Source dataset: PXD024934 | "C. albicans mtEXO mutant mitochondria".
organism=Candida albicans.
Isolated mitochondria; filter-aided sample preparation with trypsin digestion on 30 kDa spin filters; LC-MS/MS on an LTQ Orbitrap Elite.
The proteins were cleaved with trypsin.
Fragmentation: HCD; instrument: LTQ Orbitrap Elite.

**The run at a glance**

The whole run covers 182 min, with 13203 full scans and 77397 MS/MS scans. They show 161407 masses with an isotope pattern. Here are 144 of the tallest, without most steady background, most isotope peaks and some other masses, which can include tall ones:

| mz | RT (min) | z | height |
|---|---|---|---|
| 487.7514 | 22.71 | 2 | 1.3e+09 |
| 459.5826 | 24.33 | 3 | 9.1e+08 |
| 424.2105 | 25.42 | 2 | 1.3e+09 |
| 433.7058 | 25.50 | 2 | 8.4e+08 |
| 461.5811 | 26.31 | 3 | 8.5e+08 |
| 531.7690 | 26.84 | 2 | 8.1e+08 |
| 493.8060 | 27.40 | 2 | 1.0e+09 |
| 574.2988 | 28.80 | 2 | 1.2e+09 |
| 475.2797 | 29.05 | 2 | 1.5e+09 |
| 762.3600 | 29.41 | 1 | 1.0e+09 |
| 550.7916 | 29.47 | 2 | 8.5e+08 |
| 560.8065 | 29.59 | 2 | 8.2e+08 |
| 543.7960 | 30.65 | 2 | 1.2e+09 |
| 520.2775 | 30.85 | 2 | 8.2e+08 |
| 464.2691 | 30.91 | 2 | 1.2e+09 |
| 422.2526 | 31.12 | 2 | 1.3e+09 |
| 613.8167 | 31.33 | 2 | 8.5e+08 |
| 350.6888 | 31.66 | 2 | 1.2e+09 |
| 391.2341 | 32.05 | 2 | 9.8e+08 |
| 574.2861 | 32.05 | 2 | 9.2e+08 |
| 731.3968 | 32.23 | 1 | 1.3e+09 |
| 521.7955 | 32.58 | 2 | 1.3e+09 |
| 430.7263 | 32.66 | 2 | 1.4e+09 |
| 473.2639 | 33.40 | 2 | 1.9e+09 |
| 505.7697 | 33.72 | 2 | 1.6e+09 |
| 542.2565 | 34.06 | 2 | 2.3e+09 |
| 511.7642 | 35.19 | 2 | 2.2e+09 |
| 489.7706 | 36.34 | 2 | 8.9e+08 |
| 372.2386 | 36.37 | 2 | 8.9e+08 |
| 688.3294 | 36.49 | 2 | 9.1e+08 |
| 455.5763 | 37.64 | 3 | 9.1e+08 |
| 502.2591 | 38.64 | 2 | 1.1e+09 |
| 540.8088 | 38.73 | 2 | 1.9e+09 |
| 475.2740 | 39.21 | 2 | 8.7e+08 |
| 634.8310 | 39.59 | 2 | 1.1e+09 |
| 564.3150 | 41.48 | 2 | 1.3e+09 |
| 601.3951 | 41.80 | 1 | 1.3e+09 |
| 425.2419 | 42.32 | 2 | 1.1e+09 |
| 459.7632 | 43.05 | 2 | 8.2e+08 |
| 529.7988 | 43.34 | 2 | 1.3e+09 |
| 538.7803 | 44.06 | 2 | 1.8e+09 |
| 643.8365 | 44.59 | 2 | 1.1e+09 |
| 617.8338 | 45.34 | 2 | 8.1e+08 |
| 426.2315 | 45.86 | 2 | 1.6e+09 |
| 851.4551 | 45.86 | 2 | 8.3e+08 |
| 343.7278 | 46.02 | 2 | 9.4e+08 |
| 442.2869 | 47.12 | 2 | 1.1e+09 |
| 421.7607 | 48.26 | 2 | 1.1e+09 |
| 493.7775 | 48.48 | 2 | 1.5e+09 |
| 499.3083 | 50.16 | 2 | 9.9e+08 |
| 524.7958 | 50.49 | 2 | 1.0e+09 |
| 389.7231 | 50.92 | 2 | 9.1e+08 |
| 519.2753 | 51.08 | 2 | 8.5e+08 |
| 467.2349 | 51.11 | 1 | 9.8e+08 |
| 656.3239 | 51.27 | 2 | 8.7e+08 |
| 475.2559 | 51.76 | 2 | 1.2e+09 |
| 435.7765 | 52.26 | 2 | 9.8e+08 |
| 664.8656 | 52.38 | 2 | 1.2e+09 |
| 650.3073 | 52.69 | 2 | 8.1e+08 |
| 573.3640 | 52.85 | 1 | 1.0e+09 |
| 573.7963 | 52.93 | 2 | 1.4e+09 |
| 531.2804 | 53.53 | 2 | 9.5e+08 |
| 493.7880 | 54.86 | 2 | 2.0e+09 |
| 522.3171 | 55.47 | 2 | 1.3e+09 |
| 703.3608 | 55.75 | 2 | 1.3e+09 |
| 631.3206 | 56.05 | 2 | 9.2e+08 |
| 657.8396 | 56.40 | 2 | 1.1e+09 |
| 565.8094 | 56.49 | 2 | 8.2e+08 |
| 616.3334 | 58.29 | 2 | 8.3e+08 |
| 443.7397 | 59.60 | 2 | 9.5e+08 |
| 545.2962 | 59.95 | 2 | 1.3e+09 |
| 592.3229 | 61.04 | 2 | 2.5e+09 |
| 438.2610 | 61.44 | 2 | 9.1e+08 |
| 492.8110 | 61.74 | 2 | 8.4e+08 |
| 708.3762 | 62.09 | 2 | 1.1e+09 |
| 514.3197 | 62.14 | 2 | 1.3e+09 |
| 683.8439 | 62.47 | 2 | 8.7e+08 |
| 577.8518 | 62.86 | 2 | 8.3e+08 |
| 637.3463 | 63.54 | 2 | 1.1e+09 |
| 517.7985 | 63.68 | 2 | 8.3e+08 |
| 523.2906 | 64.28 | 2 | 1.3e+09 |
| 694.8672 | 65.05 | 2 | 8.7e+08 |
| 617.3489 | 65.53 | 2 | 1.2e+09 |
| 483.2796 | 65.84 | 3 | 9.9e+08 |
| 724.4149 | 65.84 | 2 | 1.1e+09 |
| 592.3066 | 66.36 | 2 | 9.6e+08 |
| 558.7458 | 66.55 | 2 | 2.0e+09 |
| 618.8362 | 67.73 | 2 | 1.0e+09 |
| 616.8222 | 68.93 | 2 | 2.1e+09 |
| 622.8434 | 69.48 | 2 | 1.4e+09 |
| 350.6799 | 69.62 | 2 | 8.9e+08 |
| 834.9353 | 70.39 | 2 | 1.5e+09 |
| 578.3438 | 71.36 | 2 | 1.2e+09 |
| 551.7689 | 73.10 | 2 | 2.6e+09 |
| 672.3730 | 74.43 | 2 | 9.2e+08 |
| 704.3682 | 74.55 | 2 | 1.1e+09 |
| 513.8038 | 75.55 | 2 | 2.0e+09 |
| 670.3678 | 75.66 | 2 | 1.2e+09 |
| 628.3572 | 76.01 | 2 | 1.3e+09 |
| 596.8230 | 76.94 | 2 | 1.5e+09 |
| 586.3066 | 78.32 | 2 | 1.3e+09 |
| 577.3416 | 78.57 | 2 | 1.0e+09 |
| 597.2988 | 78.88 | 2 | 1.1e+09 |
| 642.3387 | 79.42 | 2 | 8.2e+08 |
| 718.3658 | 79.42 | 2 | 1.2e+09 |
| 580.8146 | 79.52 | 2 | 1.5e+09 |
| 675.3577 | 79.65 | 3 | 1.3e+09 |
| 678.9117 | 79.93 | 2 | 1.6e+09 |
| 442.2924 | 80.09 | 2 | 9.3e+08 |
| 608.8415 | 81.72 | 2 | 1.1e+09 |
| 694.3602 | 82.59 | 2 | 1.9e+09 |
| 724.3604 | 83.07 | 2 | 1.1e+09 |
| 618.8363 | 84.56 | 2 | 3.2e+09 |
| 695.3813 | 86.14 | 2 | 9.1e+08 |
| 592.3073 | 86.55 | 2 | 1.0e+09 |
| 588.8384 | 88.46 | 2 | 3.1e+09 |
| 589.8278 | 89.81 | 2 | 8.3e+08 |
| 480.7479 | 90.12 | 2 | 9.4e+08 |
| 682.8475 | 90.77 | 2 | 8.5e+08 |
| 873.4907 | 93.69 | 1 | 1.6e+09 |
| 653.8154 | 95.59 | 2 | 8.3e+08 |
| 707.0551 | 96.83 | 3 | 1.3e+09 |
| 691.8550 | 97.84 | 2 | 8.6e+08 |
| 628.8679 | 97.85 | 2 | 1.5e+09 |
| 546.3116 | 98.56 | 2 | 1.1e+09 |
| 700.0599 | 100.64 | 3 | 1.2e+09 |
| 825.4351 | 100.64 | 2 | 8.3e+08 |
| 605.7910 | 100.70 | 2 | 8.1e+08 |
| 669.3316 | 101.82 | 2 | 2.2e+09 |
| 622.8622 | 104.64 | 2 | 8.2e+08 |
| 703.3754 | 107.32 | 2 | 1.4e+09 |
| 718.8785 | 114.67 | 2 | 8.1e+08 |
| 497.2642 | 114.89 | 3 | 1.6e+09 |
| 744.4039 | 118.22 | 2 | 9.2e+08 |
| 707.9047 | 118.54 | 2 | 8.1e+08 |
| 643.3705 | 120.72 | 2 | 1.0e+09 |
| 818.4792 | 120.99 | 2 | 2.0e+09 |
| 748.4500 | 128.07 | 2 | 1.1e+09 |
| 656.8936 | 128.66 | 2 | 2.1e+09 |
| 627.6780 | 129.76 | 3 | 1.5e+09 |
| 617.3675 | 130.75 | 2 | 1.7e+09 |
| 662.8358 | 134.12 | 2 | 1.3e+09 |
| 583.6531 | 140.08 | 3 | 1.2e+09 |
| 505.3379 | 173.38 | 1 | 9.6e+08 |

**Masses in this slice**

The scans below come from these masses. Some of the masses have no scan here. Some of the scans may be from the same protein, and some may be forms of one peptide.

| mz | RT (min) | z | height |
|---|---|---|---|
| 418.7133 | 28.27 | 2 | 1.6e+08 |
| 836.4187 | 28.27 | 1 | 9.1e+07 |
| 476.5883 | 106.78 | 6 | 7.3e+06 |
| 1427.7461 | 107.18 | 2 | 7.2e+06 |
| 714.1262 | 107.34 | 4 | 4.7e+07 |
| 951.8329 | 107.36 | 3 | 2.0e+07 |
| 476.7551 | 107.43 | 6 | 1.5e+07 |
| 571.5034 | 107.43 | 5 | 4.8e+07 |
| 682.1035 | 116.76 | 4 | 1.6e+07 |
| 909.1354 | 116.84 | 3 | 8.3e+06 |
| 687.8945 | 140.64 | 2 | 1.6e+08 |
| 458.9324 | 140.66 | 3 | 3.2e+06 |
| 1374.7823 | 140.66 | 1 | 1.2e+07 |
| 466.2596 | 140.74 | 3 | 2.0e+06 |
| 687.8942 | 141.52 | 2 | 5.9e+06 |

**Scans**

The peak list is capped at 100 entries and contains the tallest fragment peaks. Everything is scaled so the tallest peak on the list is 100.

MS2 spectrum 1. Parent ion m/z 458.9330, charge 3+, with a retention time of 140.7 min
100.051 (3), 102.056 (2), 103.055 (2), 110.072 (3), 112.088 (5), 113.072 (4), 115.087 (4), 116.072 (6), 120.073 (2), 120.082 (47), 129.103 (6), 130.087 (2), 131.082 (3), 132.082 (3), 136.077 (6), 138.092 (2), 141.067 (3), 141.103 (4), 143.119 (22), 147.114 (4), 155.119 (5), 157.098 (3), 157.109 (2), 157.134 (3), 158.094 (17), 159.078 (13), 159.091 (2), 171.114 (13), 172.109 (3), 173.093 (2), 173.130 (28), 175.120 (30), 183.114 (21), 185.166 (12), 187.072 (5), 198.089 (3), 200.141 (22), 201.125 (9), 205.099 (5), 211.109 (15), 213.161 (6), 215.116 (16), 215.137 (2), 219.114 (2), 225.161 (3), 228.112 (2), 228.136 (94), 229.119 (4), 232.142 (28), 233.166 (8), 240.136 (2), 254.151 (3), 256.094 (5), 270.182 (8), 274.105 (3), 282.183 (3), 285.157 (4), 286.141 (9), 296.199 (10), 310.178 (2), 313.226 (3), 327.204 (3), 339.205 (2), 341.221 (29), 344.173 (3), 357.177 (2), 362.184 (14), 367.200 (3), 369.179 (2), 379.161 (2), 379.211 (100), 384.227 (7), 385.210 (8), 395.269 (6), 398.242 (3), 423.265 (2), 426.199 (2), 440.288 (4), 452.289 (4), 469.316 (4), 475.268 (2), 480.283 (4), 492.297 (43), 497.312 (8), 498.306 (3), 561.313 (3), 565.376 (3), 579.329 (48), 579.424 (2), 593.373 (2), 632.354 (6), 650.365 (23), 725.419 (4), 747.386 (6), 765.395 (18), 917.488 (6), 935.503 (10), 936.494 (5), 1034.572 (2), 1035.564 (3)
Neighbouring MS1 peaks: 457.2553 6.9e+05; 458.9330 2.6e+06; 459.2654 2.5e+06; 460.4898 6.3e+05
Proposed peptide: LNIVGLDASLFGR, probability 99%
Fragment assignments: 112.088 imm(R-17) | 120.082 imm(F) | 129.103 internal VG-28 | 131.082 internal AS-28 | 141.067 internal AS-18 | 143.119 internal GL-28 | 157.098 internal VG | 157.109 y1-18 | 158.094 y1-17 | 159.078 internal AS | 171.114 internal GL | 173.130 internal SL-28 | 175.120 y1 | 183.114 internal SL-18 | 185.166 internal IV-28 | 187.072 internal DA | 200.141 a2 | 201.125 internal SL | 205.099 internal FG | 211.109 b2-17 | 213.161 internal IV | 215.116 y2-17 | 228.136 b2 | 229.119 internal LD | 232.142 y2 | 256.094 internal DAS-18 | 270.182 internal IVG | 274.105 internal DAS | 286.141 internal GLD | 313.226 a3 | 327.204 internal NIV | 341.221 b3 | 357.177 internal GLDA | 362.184 y3-17 | 379.211 y3 | 384.227 internal NIVG | 385.210 internal VGLD | 423.265 b4-17 | 440.288 b4 | 469.316 a5 | 475.268 y4-17 | 480.283 b5-17 | 492.297 y4 | 497.312 b5 | 561.313 y5-18 | 579.329 y5 | 593.373 b6-17 | 632.354 y6-18 | 650.365 y6 | 725.419 b7 | 747.386 y7-18 | 765.395 y7 | 917.488 y9-18 | 935.503 y9 | 1034.572 y10

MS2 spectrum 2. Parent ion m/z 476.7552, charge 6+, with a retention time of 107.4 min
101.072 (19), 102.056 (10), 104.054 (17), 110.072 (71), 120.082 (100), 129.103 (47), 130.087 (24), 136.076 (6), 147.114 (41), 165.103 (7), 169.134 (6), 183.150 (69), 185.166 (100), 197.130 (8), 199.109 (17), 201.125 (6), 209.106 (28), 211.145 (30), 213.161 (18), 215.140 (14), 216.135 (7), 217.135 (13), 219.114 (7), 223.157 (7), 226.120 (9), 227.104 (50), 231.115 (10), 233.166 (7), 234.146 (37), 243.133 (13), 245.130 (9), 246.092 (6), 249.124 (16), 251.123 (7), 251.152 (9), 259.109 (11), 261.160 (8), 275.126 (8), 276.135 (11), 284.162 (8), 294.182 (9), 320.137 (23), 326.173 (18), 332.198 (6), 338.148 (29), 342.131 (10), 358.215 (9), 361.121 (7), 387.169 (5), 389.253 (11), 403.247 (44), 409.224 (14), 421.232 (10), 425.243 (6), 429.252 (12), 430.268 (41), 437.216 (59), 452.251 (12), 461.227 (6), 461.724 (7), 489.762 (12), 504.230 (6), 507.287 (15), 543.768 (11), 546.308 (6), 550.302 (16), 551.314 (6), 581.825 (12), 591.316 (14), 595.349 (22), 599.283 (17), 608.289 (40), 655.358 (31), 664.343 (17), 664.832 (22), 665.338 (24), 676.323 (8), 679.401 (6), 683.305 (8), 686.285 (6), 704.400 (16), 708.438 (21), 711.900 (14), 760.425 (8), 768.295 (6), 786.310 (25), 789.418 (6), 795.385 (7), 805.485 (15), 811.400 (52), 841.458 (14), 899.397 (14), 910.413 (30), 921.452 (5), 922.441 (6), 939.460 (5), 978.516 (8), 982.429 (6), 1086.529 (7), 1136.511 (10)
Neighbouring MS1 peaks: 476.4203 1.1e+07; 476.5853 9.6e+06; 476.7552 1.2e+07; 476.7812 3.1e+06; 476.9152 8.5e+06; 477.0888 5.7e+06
Proposed peptide: HAEVINMDPEVVPLFAIHHISDNKK selected as M+2, probability 99%
Fragment assignments: 102.056 imm(E) | 104.054 imm(M) | 110.072 imm(H) | 120.082 imm(F) | 129.103 y1-18 | 130.087 y1-17 | 147.114 y1 | 209.106 b2 | 219.114 b4^2 | 320.137 b3-18 | 326.173 internal PEV | 332.198 internal LFA | 338.148 b3 | 342.131 internal DPE | 358.215 internal PLF | 361.121 internal NMD | 389.253 y3 | 409.224 a4 | 421.232 y7^2 | 425.243 internal PEVV | 429.252 internal PLFA | 437.216 b4 | 489.762 y8^2 | 507.287 y13^3 | 546.308 y9^2 | 550.302 b5 | 581.825 y10^2 | 591.316 y5 | 655.358 y11^2 | 664.343 b6 | 679.401 internal PLFAIH | 704.400 y6 | 711.900 y12^2 | 760.425 y13^2 | 795.385 b7 | 841.458 y7 | 910.413 b8 | 978.516 y8 | 1136.511 b10

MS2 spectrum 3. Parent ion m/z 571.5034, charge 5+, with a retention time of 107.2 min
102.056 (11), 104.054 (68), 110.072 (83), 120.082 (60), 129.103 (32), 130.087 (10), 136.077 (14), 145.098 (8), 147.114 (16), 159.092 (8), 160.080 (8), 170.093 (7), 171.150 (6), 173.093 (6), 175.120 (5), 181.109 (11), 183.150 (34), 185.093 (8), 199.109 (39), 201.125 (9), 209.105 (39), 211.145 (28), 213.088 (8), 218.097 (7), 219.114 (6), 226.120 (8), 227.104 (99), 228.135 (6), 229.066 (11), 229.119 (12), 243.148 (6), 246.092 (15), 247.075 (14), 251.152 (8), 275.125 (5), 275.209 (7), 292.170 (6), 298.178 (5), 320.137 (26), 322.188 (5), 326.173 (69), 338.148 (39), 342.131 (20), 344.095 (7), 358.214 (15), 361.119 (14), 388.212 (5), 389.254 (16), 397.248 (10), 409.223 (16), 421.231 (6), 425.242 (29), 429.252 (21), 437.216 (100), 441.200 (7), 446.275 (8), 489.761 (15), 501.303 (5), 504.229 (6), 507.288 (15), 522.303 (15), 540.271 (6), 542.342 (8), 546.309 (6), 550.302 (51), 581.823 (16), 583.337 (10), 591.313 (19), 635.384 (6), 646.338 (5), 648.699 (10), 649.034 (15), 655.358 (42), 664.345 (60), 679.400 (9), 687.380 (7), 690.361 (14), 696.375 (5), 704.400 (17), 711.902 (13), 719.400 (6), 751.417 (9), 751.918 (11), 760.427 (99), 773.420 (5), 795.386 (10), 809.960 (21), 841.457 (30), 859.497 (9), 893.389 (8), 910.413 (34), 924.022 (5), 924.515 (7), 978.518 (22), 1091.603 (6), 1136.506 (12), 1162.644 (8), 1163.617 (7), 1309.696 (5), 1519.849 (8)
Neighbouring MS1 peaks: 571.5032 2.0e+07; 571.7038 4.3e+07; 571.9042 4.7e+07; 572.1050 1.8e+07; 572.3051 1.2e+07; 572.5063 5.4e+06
Proposed peptide: HAEVINMDPEVVPLFAIHHISDNKK, probability 99%
Fragment assignments: 102.056 imm(E) | 104.054 imm(M) | 110.072 imm(H) | 120.082 imm(F) | 129.103 y1-18 | 130.087 y1-17 | 147.114 y1 | 181.109 a2 | 183.150 internal PL-28 | 185.093 internal DP-28 | 199.109 internal PE-28 | 201.125 internal IS | 209.105 b2 | 211.145 internal PL | 213.088 internal DP | 218.097 internal NM-28 | 219.114 b4^2 | 227.104 internal PE | 228.135 internal IN | 229.119 internal EV | 243.148 internal NK | 246.092 internal NM | 247.075 internal MD | 251.152 internal IH | 275.125 internal HH | 275.209 y2 | 320.137 b3-18 | 322.188 internal AIH | 326.173 internal PEV | 338.148 b3 | 342.131 internal DPE | 358.214 internal PLF | 361.119 internal NMD | 388.212 internal IHH | 389.254 y3 | 409.223 a4 | 421.231 y7^2 | 425.242 internal PEVV | 429.252 internal PLFA | 437.216 b4 | 441.200 internal DPEV | 489.761 y8^2 | 507.288 y13^3 | 522.303 a5 | 546.309 y9^2 | 550.302 b5 | 581.823 y10^2 | 591.313 y5 | 635.384 internal PEVVPL | 646.338 b6-18 | 648.699 y17^3 | 649.034 y17^3 13C | 655.358 y11^2 | 664.345 b6 | 679.400 internal PLFAIH | 704.400 y6 | 711.902 y12^2 | 751.417 y13-18^2 | 751.918 y13-17^2 | 760.427 y13^2 | 795.386 b7 | 809.960 y14^2 | 841.457 y7 | 859.497 y15^2 | 893.389 b8-17 | 910.413 b8 | 924.022 y16^2 | 924.515 y16^2 13C | 978.518 y8 | 1091.603 y9 | 1136.506 b10 | 1162.644 y10 | 1309.696 y11 | 1519.849 y13

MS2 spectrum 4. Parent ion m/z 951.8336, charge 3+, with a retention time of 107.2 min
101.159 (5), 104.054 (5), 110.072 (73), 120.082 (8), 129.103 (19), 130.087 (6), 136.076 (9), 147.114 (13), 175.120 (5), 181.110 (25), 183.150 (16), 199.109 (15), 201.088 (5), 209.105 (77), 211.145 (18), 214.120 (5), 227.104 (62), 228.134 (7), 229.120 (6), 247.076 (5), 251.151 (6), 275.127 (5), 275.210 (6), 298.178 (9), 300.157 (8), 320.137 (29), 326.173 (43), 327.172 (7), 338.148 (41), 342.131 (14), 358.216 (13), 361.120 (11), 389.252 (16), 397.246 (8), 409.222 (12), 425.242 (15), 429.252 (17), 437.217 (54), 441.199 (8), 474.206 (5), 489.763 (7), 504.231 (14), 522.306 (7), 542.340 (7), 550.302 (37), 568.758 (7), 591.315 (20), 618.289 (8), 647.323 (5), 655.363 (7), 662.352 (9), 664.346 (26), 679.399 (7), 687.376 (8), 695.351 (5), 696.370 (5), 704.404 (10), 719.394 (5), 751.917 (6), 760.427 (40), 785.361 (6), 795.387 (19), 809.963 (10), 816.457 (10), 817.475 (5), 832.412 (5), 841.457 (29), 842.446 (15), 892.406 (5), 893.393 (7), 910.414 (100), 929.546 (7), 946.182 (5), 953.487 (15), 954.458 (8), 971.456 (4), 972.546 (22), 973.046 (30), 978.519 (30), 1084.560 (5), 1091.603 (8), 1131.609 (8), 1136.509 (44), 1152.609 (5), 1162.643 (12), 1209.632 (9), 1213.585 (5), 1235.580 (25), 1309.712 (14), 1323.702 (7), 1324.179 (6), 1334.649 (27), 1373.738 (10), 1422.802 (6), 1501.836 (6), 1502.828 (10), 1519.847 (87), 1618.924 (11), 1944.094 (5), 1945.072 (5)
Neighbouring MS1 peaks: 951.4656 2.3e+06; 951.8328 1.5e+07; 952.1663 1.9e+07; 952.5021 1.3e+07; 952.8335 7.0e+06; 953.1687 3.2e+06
The same neutral mass as scan 3, in a different charge state and at about the same time. Recurring here: scan 3's y8^2, y9, y10, y11, y11^2, y13, y13^2 and y14^2.
Proposed peptide: HAEVINMDPEVVPLFAIHHISDNKK, probability 99%
Fragment assignments: 104.054 imm(M) | 110.072 imm(H) | 120.082 imm(F) | 129.103 y1-18 | 130.087 y1-17 | 147.114 y1 | 181.110 a2 | 183.150 internal PL-28 | 199.109 internal PE-28 | 201.088 internal AE | 209.105 b2 | 211.145 internal PL | 227.104 internal PE | 228.134 internal IN | 229.120 internal EV | 247.076 internal MD | 251.151 internal IH | 275.127 internal HH | 275.210 y2 | 300.157 internal AEV | 320.137 b3-18 | 326.173 internal PEV | 338.148 b3 | 342.131 internal DPE | 358.216 internal PLF | 361.120 internal NMD | 389.252 y3 | 409.222 a4 | 425.242 internal PEVV | 429.252 internal PLFA | 437.217 b4 | 441.199 internal DPEV | 474.206 internal INMD | 489.763 y8^2 | 522.306 a5 | 542.340 internal PLFAI | 550.302 b5 | 568.758 b10^2 | 591.315 y5 | 618.289 b11^2 | 647.323 b6-17 | 655.363 y11^2 | 664.346 b6 | 679.399 internal PLFAIH | 687.376 y6-17 | 704.404 y6 | 751.917 y13-17^2 | 760.427 y13^2 | 795.387 b7 | 809.963 y14^2 | 841.457 y7 | 892.406 b8-18 | 893.393 b8-17 | 910.414 b8 | 972.546 y17^2 | 973.046 y17^2 13C | 978.519 y8 | 1091.603 y9 | 1136.509 b10 | 1152.609 y20^2 | 1162.643 y10 | 1235.580 b11 | 1309.712 y11 | 1334.649 b12 | 1422.802 y12 | 1501.836 y13-18 | 1502.828 y13-17 | 1519.847 y13 | 1618.924 y14 | 1944.094 y17

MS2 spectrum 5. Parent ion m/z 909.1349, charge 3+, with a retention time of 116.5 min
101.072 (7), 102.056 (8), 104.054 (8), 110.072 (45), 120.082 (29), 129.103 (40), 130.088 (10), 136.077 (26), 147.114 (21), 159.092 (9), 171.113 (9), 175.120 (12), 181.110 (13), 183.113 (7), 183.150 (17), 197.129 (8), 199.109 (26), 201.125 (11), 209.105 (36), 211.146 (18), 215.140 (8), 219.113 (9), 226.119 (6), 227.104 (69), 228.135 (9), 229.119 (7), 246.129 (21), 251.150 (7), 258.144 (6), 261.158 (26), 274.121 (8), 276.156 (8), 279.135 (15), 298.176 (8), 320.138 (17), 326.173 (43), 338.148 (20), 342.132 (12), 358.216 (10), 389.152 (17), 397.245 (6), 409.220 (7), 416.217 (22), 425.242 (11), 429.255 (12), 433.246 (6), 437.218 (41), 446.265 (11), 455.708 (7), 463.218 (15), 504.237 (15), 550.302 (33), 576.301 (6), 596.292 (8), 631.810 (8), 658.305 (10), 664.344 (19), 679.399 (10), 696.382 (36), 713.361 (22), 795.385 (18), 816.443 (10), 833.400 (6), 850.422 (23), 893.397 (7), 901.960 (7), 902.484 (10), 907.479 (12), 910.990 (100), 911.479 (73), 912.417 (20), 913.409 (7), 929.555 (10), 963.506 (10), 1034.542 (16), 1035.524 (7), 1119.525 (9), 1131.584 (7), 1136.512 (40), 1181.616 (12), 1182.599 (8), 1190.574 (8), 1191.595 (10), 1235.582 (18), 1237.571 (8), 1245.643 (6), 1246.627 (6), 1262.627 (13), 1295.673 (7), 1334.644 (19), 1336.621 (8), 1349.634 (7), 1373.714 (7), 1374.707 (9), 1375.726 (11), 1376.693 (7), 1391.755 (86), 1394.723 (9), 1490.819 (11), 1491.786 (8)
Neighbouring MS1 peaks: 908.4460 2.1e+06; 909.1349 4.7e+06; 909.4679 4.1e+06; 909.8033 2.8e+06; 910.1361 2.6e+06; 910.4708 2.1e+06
Relative to scan 4, the neutral mass is about 128.10 Da lighter. Recurring here: that scan's b4, b5, b6, b7, b10, b11, b12 and y1. Moved by the same mass: that scan's y3 to 261.158 (y2 here), y5 to 463.218 (y4 here), y6 to 576.301 (y5 here), y7 to 713.361 (y6 here), y8 to 850.422 (y7 here).
Proposed peptide: HAEVINMDPEVVPLFAIHHISDNK, probability 99%
Fragment assignments: 102.056 imm(E) | 104.054 imm(M) | 110.072 imm(H) | 120.082 imm(F) | 129.103 y1-18 | 130.088 y1-17 | 147.114 y1 | 181.110 a2 | 183.113 internal IS-18 | 183.150 internal PL-28 | 197.129 internal VP | 199.109 internal PE-28 | 201.125 internal IS | 209.105 b2 | 211.146 internal PL | 219.113 b4^2 | 227.104 internal PE | 228.135 internal IN | 229.119 internal EV | 251.150 internal IH | 261.158 y2 | 320.138 b3-18 | 326.173 internal PEV | 338.148 b3 | 342.132 internal DPE | 358.216 internal PLF | 409.220 a4 | 425.242 internal PEVV | 429.255 internal PLFA | 437.218 b4 | 455.708 b8^2 | 463.218 y4 | 504.237 b9^2 | 550.302 b5 | 576.301 y5 | 664.344 b6 | 679.399 internal PLFAIH | 696.382 y12^2 | 713.361 y6 | 795.385 b7 | 833.400 y7-17 | 850.422 y7 | 893.397 b8-17 | 963.506 y8 | 1034.542 y9 | 1136.512 b10 | 1181.616 y10 | 1235.582 b11 | 1334.644 b12 | 1391.755 y12 | 1490.819 y13

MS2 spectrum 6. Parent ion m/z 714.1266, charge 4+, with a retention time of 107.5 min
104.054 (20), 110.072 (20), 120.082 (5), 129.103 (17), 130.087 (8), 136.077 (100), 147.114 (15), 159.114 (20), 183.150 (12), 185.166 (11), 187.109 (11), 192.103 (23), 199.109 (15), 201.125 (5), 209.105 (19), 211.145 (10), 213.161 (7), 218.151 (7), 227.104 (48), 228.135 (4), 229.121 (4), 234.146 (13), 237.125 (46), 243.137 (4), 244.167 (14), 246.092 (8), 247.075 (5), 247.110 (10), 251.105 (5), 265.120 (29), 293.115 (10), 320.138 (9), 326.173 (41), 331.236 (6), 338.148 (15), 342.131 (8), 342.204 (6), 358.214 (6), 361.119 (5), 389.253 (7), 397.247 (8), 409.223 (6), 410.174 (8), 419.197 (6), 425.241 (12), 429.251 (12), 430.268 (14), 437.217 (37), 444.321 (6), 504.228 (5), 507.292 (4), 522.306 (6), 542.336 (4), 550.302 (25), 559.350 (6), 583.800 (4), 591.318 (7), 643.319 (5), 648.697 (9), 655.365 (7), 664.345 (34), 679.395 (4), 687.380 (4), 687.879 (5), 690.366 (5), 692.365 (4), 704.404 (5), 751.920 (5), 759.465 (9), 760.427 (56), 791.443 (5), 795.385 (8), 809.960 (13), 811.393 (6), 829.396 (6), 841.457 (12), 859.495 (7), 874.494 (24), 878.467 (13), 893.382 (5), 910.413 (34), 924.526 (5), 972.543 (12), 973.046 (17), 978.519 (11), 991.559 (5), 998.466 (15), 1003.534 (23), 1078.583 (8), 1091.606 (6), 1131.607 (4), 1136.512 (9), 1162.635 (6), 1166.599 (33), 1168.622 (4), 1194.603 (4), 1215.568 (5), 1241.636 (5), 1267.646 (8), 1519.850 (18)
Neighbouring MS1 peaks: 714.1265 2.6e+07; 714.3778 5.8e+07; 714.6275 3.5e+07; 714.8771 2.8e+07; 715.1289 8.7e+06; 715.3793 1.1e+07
Same neutral mass as scan 4, in a different charge state and at about the same time. Recurring here: scan 4's y8, y9, y10, y11^2, y13, y13^2, y14^2 and y17^2.
Proposed peptide: HAEVINMDPEVVPLFAIHHISDNKK, probability 99%
Fragment assignments: 104.054 imm(M) | 110.072 imm(H) | 120.082 imm(F) | 129.103 y1-18 | 130.087 y1-17 | 147.114 y1 | 209.105 b2 | 320.138 b3-18 | 326.173 internal PEV | 338.148 b3 | 342.131 internal DPE | 342.204 internal EVI | 358.214 internal PLF | 361.119 internal NMD | 389.253 y3 | 409.223 a4 | 425.241 internal PEVV | 429.251 internal PLFA | 437.217 b4 | 507.292 y13^3 | 522.306 a5 | 542.336 internal PLFAI | 550.302 b5 | 591.318 y5 | 648.697 y17^3 | 655.365 y11^2 | 664.345 b6 | 679.395 internal PLFAIH | 687.380 y6-17 | 704.404 y6 | 751.920 y13-17^2 | 760.427 y13^2 | 795.385 b7 | 809.960 y14^2 | 841.457 y7 | 859.495 y15^2 | 893.382 b8-17 | 910.413 b8 | 972.543 y17^2 | 973.046 y17^2 13C | 978.519 y8 | 1091.606 y9 | 1136.512 b10 | 1162.635 y10 | 1166.599 b21-18^2 | 1519.850 y13

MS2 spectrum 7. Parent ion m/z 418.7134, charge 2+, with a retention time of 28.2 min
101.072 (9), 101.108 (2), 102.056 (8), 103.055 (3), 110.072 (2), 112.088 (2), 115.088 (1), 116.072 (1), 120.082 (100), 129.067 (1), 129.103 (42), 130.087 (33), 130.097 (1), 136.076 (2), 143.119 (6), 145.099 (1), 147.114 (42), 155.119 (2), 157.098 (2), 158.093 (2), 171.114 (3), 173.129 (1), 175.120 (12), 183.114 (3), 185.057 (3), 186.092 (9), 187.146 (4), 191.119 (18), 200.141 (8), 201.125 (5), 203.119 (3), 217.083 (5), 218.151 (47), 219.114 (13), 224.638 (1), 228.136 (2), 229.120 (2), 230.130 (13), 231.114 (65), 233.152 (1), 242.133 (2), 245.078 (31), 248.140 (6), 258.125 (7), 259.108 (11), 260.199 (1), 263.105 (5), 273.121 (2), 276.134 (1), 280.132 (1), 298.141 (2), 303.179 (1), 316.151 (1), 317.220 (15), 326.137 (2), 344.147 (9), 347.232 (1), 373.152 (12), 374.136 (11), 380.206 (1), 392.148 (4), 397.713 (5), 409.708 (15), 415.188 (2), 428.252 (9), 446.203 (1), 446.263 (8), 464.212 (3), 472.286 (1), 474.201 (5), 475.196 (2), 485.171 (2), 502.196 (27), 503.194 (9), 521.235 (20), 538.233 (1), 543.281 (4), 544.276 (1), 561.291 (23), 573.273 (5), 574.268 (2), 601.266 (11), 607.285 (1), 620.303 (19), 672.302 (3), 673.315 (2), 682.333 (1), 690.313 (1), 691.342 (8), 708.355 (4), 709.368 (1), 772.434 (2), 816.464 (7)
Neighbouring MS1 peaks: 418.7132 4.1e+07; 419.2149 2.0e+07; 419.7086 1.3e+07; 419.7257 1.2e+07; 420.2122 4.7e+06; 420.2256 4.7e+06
Proposed peptide: QFDEVAK, probability 99%
Fragment assignments: 101.072 a1 | 101.108 imm(K) | 102.056 imm(E) | 120.082 imm(F) | 129.103 y1-18 | 130.087 y1-17 | 143.119 internal VA-28 | 147.114 y1 | 171.114 internal VA | 200.141 y2-18 | 201.125 y2-17 | 217.083 internal DE-28 | 218.151 y2 | 229.120 internal EV | 245.078 internal DE | 248.140 a2 | 258.125 b2-18 | 259.108 b2-17 | 263.105 internal FD | 276.134 b2 | 317.220 y3 | 326.137 internal DEV-18 | 344.147 internal DEV | 373.152 b3-18 | 374.136 b3-17 | 392.148 internal FDE | 409.708 precursor-18^2 | 415.188 internal DEVA | 428.252 y4-18 | 446.263 y4 | 502.196 b4-18 | 543.281 y5-18 | 561.291 y5 | 601.266 b5-18 | 672.302 b6-18 | 690.313 b6 | 708.355 y6

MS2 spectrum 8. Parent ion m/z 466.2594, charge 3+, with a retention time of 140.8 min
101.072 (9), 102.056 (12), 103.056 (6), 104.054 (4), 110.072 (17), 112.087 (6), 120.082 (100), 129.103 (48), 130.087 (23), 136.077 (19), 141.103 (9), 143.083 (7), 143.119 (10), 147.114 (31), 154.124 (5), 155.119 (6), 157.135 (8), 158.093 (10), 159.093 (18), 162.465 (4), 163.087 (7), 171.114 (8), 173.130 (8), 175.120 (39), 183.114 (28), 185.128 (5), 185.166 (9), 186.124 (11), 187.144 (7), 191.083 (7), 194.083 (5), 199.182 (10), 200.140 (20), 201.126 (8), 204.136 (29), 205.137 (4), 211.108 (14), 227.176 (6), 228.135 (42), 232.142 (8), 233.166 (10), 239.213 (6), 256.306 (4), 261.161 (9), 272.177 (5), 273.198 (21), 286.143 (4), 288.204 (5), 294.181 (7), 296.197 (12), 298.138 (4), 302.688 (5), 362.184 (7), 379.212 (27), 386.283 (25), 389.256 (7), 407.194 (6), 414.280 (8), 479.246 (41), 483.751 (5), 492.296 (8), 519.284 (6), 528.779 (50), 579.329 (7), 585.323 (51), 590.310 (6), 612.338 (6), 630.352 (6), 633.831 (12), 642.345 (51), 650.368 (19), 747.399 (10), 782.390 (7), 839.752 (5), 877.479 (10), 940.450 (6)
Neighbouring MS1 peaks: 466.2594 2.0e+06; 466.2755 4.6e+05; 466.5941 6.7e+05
Relative to scan 1, this peptide measures about 21.98 Da heavier. The peaks in common include scan 1's b2, y1, y2, y3, y4, y5 and y6. Moved by the same mass: that scan's b7 to 747.399.
Proposed peptide: LNIVGLDASLFGR with a sodium ion in place of a proton (+21.982 Da); the site is not settled, probability 90%
Fragment assignments: 112.087 imm(R-17) | 120.082 imm(F) | 143.119 internal GL-28 | 158.093 y1-17 | 171.114 internal GL | 173.130 internal SL-28 | 175.120 y1 | 183.114 internal SL-18 | 200.140 a2 | 201.126 internal SL | 211.108 b2-17 | 228.135 b2 | 232.142 y2 | 233.166 internal LF-28 | 261.161 internal LF | 362.184 y3-17 | 379.212 y3 | 407.194 internal VGLD(na) | 479.246 y9^2 | 492.296 y4 | 528.779 y10^2 | 579.329 y5 | 585.323 y11^2 | 633.831 y12-17^2 | 642.345 y12^2 | 650.368 y6 | 747.399 b7 | 940.450 y9-17

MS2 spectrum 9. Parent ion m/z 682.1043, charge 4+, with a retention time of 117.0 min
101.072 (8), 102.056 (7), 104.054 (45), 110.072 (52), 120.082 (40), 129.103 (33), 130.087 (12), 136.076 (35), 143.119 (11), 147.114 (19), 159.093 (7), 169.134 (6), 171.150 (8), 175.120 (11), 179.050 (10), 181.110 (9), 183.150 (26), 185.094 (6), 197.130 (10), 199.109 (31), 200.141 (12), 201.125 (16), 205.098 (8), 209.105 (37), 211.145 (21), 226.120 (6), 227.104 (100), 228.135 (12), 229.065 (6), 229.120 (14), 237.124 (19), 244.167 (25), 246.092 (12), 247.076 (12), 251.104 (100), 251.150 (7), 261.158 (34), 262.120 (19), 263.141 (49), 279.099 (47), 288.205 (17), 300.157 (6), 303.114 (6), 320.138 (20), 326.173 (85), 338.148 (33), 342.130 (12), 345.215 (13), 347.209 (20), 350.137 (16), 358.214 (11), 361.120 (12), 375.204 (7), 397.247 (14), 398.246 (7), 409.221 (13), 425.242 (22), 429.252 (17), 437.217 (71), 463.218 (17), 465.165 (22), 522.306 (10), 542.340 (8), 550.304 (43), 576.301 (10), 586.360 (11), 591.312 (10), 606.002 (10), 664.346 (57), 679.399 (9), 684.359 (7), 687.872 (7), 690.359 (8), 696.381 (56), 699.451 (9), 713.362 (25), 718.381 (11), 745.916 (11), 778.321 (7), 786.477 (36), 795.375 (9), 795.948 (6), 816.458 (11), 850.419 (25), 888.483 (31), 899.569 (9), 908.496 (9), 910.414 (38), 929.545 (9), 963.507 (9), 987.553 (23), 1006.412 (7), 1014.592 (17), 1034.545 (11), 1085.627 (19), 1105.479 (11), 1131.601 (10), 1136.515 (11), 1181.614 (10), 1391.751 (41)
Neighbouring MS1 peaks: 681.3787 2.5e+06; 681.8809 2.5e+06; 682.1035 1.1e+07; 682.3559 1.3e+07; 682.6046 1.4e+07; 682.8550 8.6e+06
Same neutral mass as scan 5, in a different charge state and at about the same time. Shared peaks include that scan's y5, y6, y7, y8, y9, y10, y12 and y12^2.
Proposed peptide: HAEVINMDPEVVPLFAIHHISDNK, probability 99%
Fragment assignments: 102.056 imm(E) | 104.054 imm(M) | 110.072 imm(H) | 120.082 imm(F) | 129.103 y1-18 | 130.087 y1-17 | 147.114 y1 | 181.110 a2 | 209.105 b2 | 261.158 y2 | 300.157 internal AEV | 320.138 b3-18 | 326.173 internal PEV | 338.148 b3 | 342.130 internal DPE | 358.214 internal PLF | 361.120 internal NMD | 409.221 a4 | 425.242 internal PEVV | 429.252 internal PLFA | 437.217 b4 | 463.218 y4 | 522.306 a5 | 542.340 internal PLFAI | 550.304 b5 | 576.301 y5 | 591.312 y10^2 | 606.002 y16^3 | 664.346 b6 | 679.399 internal PLFAIH | 687.872 y12-17^2 | 696.381 y12^2 | 713.362 y6 | 745.916 y13^2 | 850.419 y7 | 908.496 y16^2 | 910.414 b8 | 963.507 y8 | 1034.545 y9 | 1136.515 b10 | 1181.614 y10 | 1391.751 y12
Likely co-fragmented peptide: FGGIVGLSEVDLR (2+), giving 175.120 y1 | 205.098 b2 | 262.120 b3 | 288.205 y2 | 375.204 b4 | 718.381 y6 | 888.483 y8 | 987.553 y9

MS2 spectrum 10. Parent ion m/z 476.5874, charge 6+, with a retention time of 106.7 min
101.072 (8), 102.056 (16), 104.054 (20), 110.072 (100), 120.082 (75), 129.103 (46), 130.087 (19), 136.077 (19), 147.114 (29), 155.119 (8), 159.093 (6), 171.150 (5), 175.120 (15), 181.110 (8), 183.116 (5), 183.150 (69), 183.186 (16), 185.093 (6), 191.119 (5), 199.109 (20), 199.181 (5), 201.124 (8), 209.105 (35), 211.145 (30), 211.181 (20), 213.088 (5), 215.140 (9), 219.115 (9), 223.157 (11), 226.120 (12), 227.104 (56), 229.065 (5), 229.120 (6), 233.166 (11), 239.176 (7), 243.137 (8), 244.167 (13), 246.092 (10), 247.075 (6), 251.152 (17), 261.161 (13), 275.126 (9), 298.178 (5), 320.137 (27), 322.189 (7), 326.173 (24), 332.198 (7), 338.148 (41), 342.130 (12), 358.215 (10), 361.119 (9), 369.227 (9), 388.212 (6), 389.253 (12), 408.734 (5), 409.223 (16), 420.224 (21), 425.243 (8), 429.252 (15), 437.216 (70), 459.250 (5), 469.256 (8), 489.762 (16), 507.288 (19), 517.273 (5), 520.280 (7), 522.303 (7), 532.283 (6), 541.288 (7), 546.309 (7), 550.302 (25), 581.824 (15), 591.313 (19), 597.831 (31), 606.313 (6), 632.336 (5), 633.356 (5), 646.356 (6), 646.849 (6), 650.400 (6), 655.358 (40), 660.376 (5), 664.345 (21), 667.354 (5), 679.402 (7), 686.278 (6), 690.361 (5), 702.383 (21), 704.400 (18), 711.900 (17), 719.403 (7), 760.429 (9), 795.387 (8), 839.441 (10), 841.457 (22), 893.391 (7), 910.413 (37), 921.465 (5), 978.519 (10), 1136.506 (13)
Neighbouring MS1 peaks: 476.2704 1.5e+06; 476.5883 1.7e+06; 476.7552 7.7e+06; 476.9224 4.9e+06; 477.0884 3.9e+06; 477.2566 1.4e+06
Proposed peptide: HAEVINMDPEVVPLFAIHHISDNKK selected as M+1, probability 99%
Fragment assignments: 102.056 imm(E) | 104.054 imm(M) | 110.072 imm(H) | 120.082 imm(F) | 129.103 y1-18 | 130.087 y1-17 | 147.114 y1 | 181.110 a2 | 183.116 internal IS-18 | 183.150 internal PL-28 | 185.093 internal DP-28 | 199.109 internal PE-28 | 201.124 internal IS | 209.105 b2 | 211.145 internal PL | 213.088 internal DP | 219.115 b4^2 | 223.157 internal IH-28 | 227.104 internal PE | 229.120 internal EV | 233.166 internal LF-28 | 246.092 internal NM | 247.075 internal MD | 251.152 internal IH | 261.161 internal LF | 275.126 internal HH | 320.137 b3-18 | 322.189 internal AIH | 326.173 internal PEV | 332.198 internal LFA | 338.148 b3 | 342.130 internal DPE | 358.215 internal PLF | 361.119 internal NMD | 388.212 internal IHH | 389.253 y3 | 409.223 a4 | 425.243 internal PEVV | 429.252 internal PLFA | 437.216 b4 | 459.250 internal AIHH | 469.256 internal FAIH | 489.762 y8^2 | 507.288 y13^3 | 522.303 a5 | 546.309 y9^2 | 550.302 b5 | 581.824 y10^2 | 591.313 y5 | 646.356 y11-18^2 | 646.849 y11-17^2 | 655.358 y11^2 | 664.345 b6 | 704.400 y6 | 711.900 y12^2 | 760.429 y13^2 | 795.387 b7 | 841.457 y7 | 893.391 b8-17 | 910.413 b8 | 978.519 y8 | 1136.506 b10

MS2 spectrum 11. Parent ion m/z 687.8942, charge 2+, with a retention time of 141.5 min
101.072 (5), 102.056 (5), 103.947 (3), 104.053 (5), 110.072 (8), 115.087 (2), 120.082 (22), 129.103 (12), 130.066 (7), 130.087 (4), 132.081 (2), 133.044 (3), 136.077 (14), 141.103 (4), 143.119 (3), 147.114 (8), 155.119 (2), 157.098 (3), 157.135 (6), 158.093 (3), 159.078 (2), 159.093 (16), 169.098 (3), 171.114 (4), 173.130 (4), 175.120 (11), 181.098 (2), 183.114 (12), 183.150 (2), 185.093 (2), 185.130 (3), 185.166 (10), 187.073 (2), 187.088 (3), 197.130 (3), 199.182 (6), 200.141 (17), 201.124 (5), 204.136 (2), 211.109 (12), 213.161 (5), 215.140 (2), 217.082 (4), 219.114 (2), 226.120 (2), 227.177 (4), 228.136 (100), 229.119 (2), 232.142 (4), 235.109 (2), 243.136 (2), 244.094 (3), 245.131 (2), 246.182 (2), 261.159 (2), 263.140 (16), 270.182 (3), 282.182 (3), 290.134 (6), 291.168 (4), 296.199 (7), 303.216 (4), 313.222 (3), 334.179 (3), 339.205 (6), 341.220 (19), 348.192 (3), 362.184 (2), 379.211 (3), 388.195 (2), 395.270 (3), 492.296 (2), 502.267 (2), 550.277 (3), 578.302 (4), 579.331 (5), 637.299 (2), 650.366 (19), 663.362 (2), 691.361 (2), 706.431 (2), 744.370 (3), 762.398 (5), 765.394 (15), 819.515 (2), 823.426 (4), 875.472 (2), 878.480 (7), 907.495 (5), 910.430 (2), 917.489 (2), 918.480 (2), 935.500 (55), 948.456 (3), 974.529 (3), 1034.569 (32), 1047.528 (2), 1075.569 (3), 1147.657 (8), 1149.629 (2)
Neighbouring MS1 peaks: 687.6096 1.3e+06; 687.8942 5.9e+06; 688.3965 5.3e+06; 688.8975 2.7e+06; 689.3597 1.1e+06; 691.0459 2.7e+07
The same neutral mass as scan 1, at another charge. Recurring here: scan 1's y2, y3, y4, y5, y6, y7, y9 and y10.
Proposed peptide: LNIVGLDASLFGR, probability 99%
Fragment assignments: 120.082 imm(F) | 129.103 internal VG-28 | 143.119 internal GL-28 | 157.098 internal VG | 158.093 y1-17 | 159.078 internal AS | 171.114 internal GL | 173.130 internal SL-28 | 175.120 y1 | 183.114 internal SL-18 | 185.166 internal IV-28 | 187.073 internal DA | 200.141 a2 | 201.124 internal SL | 211.109 b2-17 | 213.161 internal IV | 228.136 b2 | 229.119 internal LD | 232.142 y2 | 261.159 internal LF | 270.182 internal IVG | 313.222 a3 | 341.220 b3 | 348.192 internal SLF | 362.184 y3-17 | 379.211 y3 | 492.296 y4 | 579.331 y5 | 650.366 y6 | 765.394 y7 | 878.480 y8 | 917.489 y9-18 | 918.480 y9-17 | 935.500 y9 | 1034.569 y10 | 1147.657 y11

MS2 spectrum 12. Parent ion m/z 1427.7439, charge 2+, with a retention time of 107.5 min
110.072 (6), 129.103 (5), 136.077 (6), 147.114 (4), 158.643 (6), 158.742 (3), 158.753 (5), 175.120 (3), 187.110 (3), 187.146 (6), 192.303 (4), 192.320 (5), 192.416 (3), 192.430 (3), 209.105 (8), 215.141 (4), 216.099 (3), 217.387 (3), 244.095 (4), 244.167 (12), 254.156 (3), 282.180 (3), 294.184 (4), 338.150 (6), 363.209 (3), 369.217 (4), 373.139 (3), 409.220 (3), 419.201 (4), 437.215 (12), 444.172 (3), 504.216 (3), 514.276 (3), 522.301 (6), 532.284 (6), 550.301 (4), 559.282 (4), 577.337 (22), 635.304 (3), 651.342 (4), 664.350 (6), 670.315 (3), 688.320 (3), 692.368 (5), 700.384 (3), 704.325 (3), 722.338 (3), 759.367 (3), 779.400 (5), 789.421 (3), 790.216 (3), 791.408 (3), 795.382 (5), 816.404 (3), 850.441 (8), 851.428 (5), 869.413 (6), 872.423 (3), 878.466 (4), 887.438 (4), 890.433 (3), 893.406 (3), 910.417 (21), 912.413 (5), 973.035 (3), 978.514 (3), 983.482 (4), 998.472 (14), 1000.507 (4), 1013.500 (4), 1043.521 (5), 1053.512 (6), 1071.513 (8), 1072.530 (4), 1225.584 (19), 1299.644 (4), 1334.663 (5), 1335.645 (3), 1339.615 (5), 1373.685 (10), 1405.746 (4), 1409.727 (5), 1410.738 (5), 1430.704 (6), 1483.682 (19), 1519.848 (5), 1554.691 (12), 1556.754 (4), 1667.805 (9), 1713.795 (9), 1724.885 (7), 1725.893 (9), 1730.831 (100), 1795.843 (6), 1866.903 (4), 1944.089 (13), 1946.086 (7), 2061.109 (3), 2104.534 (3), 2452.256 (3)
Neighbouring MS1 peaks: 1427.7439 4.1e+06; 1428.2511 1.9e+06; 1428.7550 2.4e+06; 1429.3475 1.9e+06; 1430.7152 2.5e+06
Proposed peptide: HAEVINMDPEVVPLFAIHHISDNKK selected as M+1, probability 90%
Fragment assignments: 110.072 imm(H) | 129.103 y1-18 | 147.114 y1 | 209.105 b2 | 338.150 b3 | 409.220 a4 | 419.201 b4-18 | 437.215 b4 | 532.284 b5-18 | 550.301 b5 | 664.350 b6 | 795.382 b7 | 893.406 b8-17 | 910.417 b8 | 978.514 y8 | 1334.663 b12 | 1405.746 y12-17 | 1519.848 y13 | 1944.089 y17

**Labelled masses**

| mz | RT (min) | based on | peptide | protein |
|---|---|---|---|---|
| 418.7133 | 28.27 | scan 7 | QFDEVAK | PDI1 |
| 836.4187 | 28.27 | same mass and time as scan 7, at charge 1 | QFDEVAK | PDI1 |
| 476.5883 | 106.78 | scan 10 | HAEVINMDPEVVPLFAIHHISDNKK selected as M+1 | PDI1 |
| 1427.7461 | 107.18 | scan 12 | HAEVINMDPEVVPLFAIHHISDNKK selected as M+1 | PDI1 |
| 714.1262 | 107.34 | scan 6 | HAEVINMDPEVVPLFAIHHISDNKK | PDI1 |
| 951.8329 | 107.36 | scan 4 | HAEVINMDPEVVPLFAIHHISDNKK | PDI1 |
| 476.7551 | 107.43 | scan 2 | HAEVINMDPEVVPLFAIHHISDNKK selected as M+2 | PDI1 |
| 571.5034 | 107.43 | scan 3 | HAEVINMDPEVVPLFAIHHISDNKK | PDI1 |
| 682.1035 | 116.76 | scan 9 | HAEVINMDPEVVPLFAIHHISDNK | PDI1 |
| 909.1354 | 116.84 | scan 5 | HAEVINMDPEVVPLFAIHHISDNK | PDI1 |
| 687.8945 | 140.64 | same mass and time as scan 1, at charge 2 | LNIVGLDASLFGR | PDI1 |
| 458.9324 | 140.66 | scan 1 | LNIVGLDASLFGR | PDI1 |
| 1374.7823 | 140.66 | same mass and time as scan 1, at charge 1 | LNIVGLDASLFGR | PDI1 |
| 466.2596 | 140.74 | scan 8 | LNIVGLDASLFGR with a sodium ion in place of a proton (+21.982 Da) (unlocalised) | PDI1 |
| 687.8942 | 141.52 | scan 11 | LNIVGLDASLFGR | PDI1 |

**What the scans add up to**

- Scans 1, 2, 3, 4, 5, 6, 7, 8, 9, 10, 11 and 12: 4 peptides of protein disulfide-isomerase (PDI1, A0A1D8PR99). These scans cover residues 232-238 and 308-345 of its 559 residues.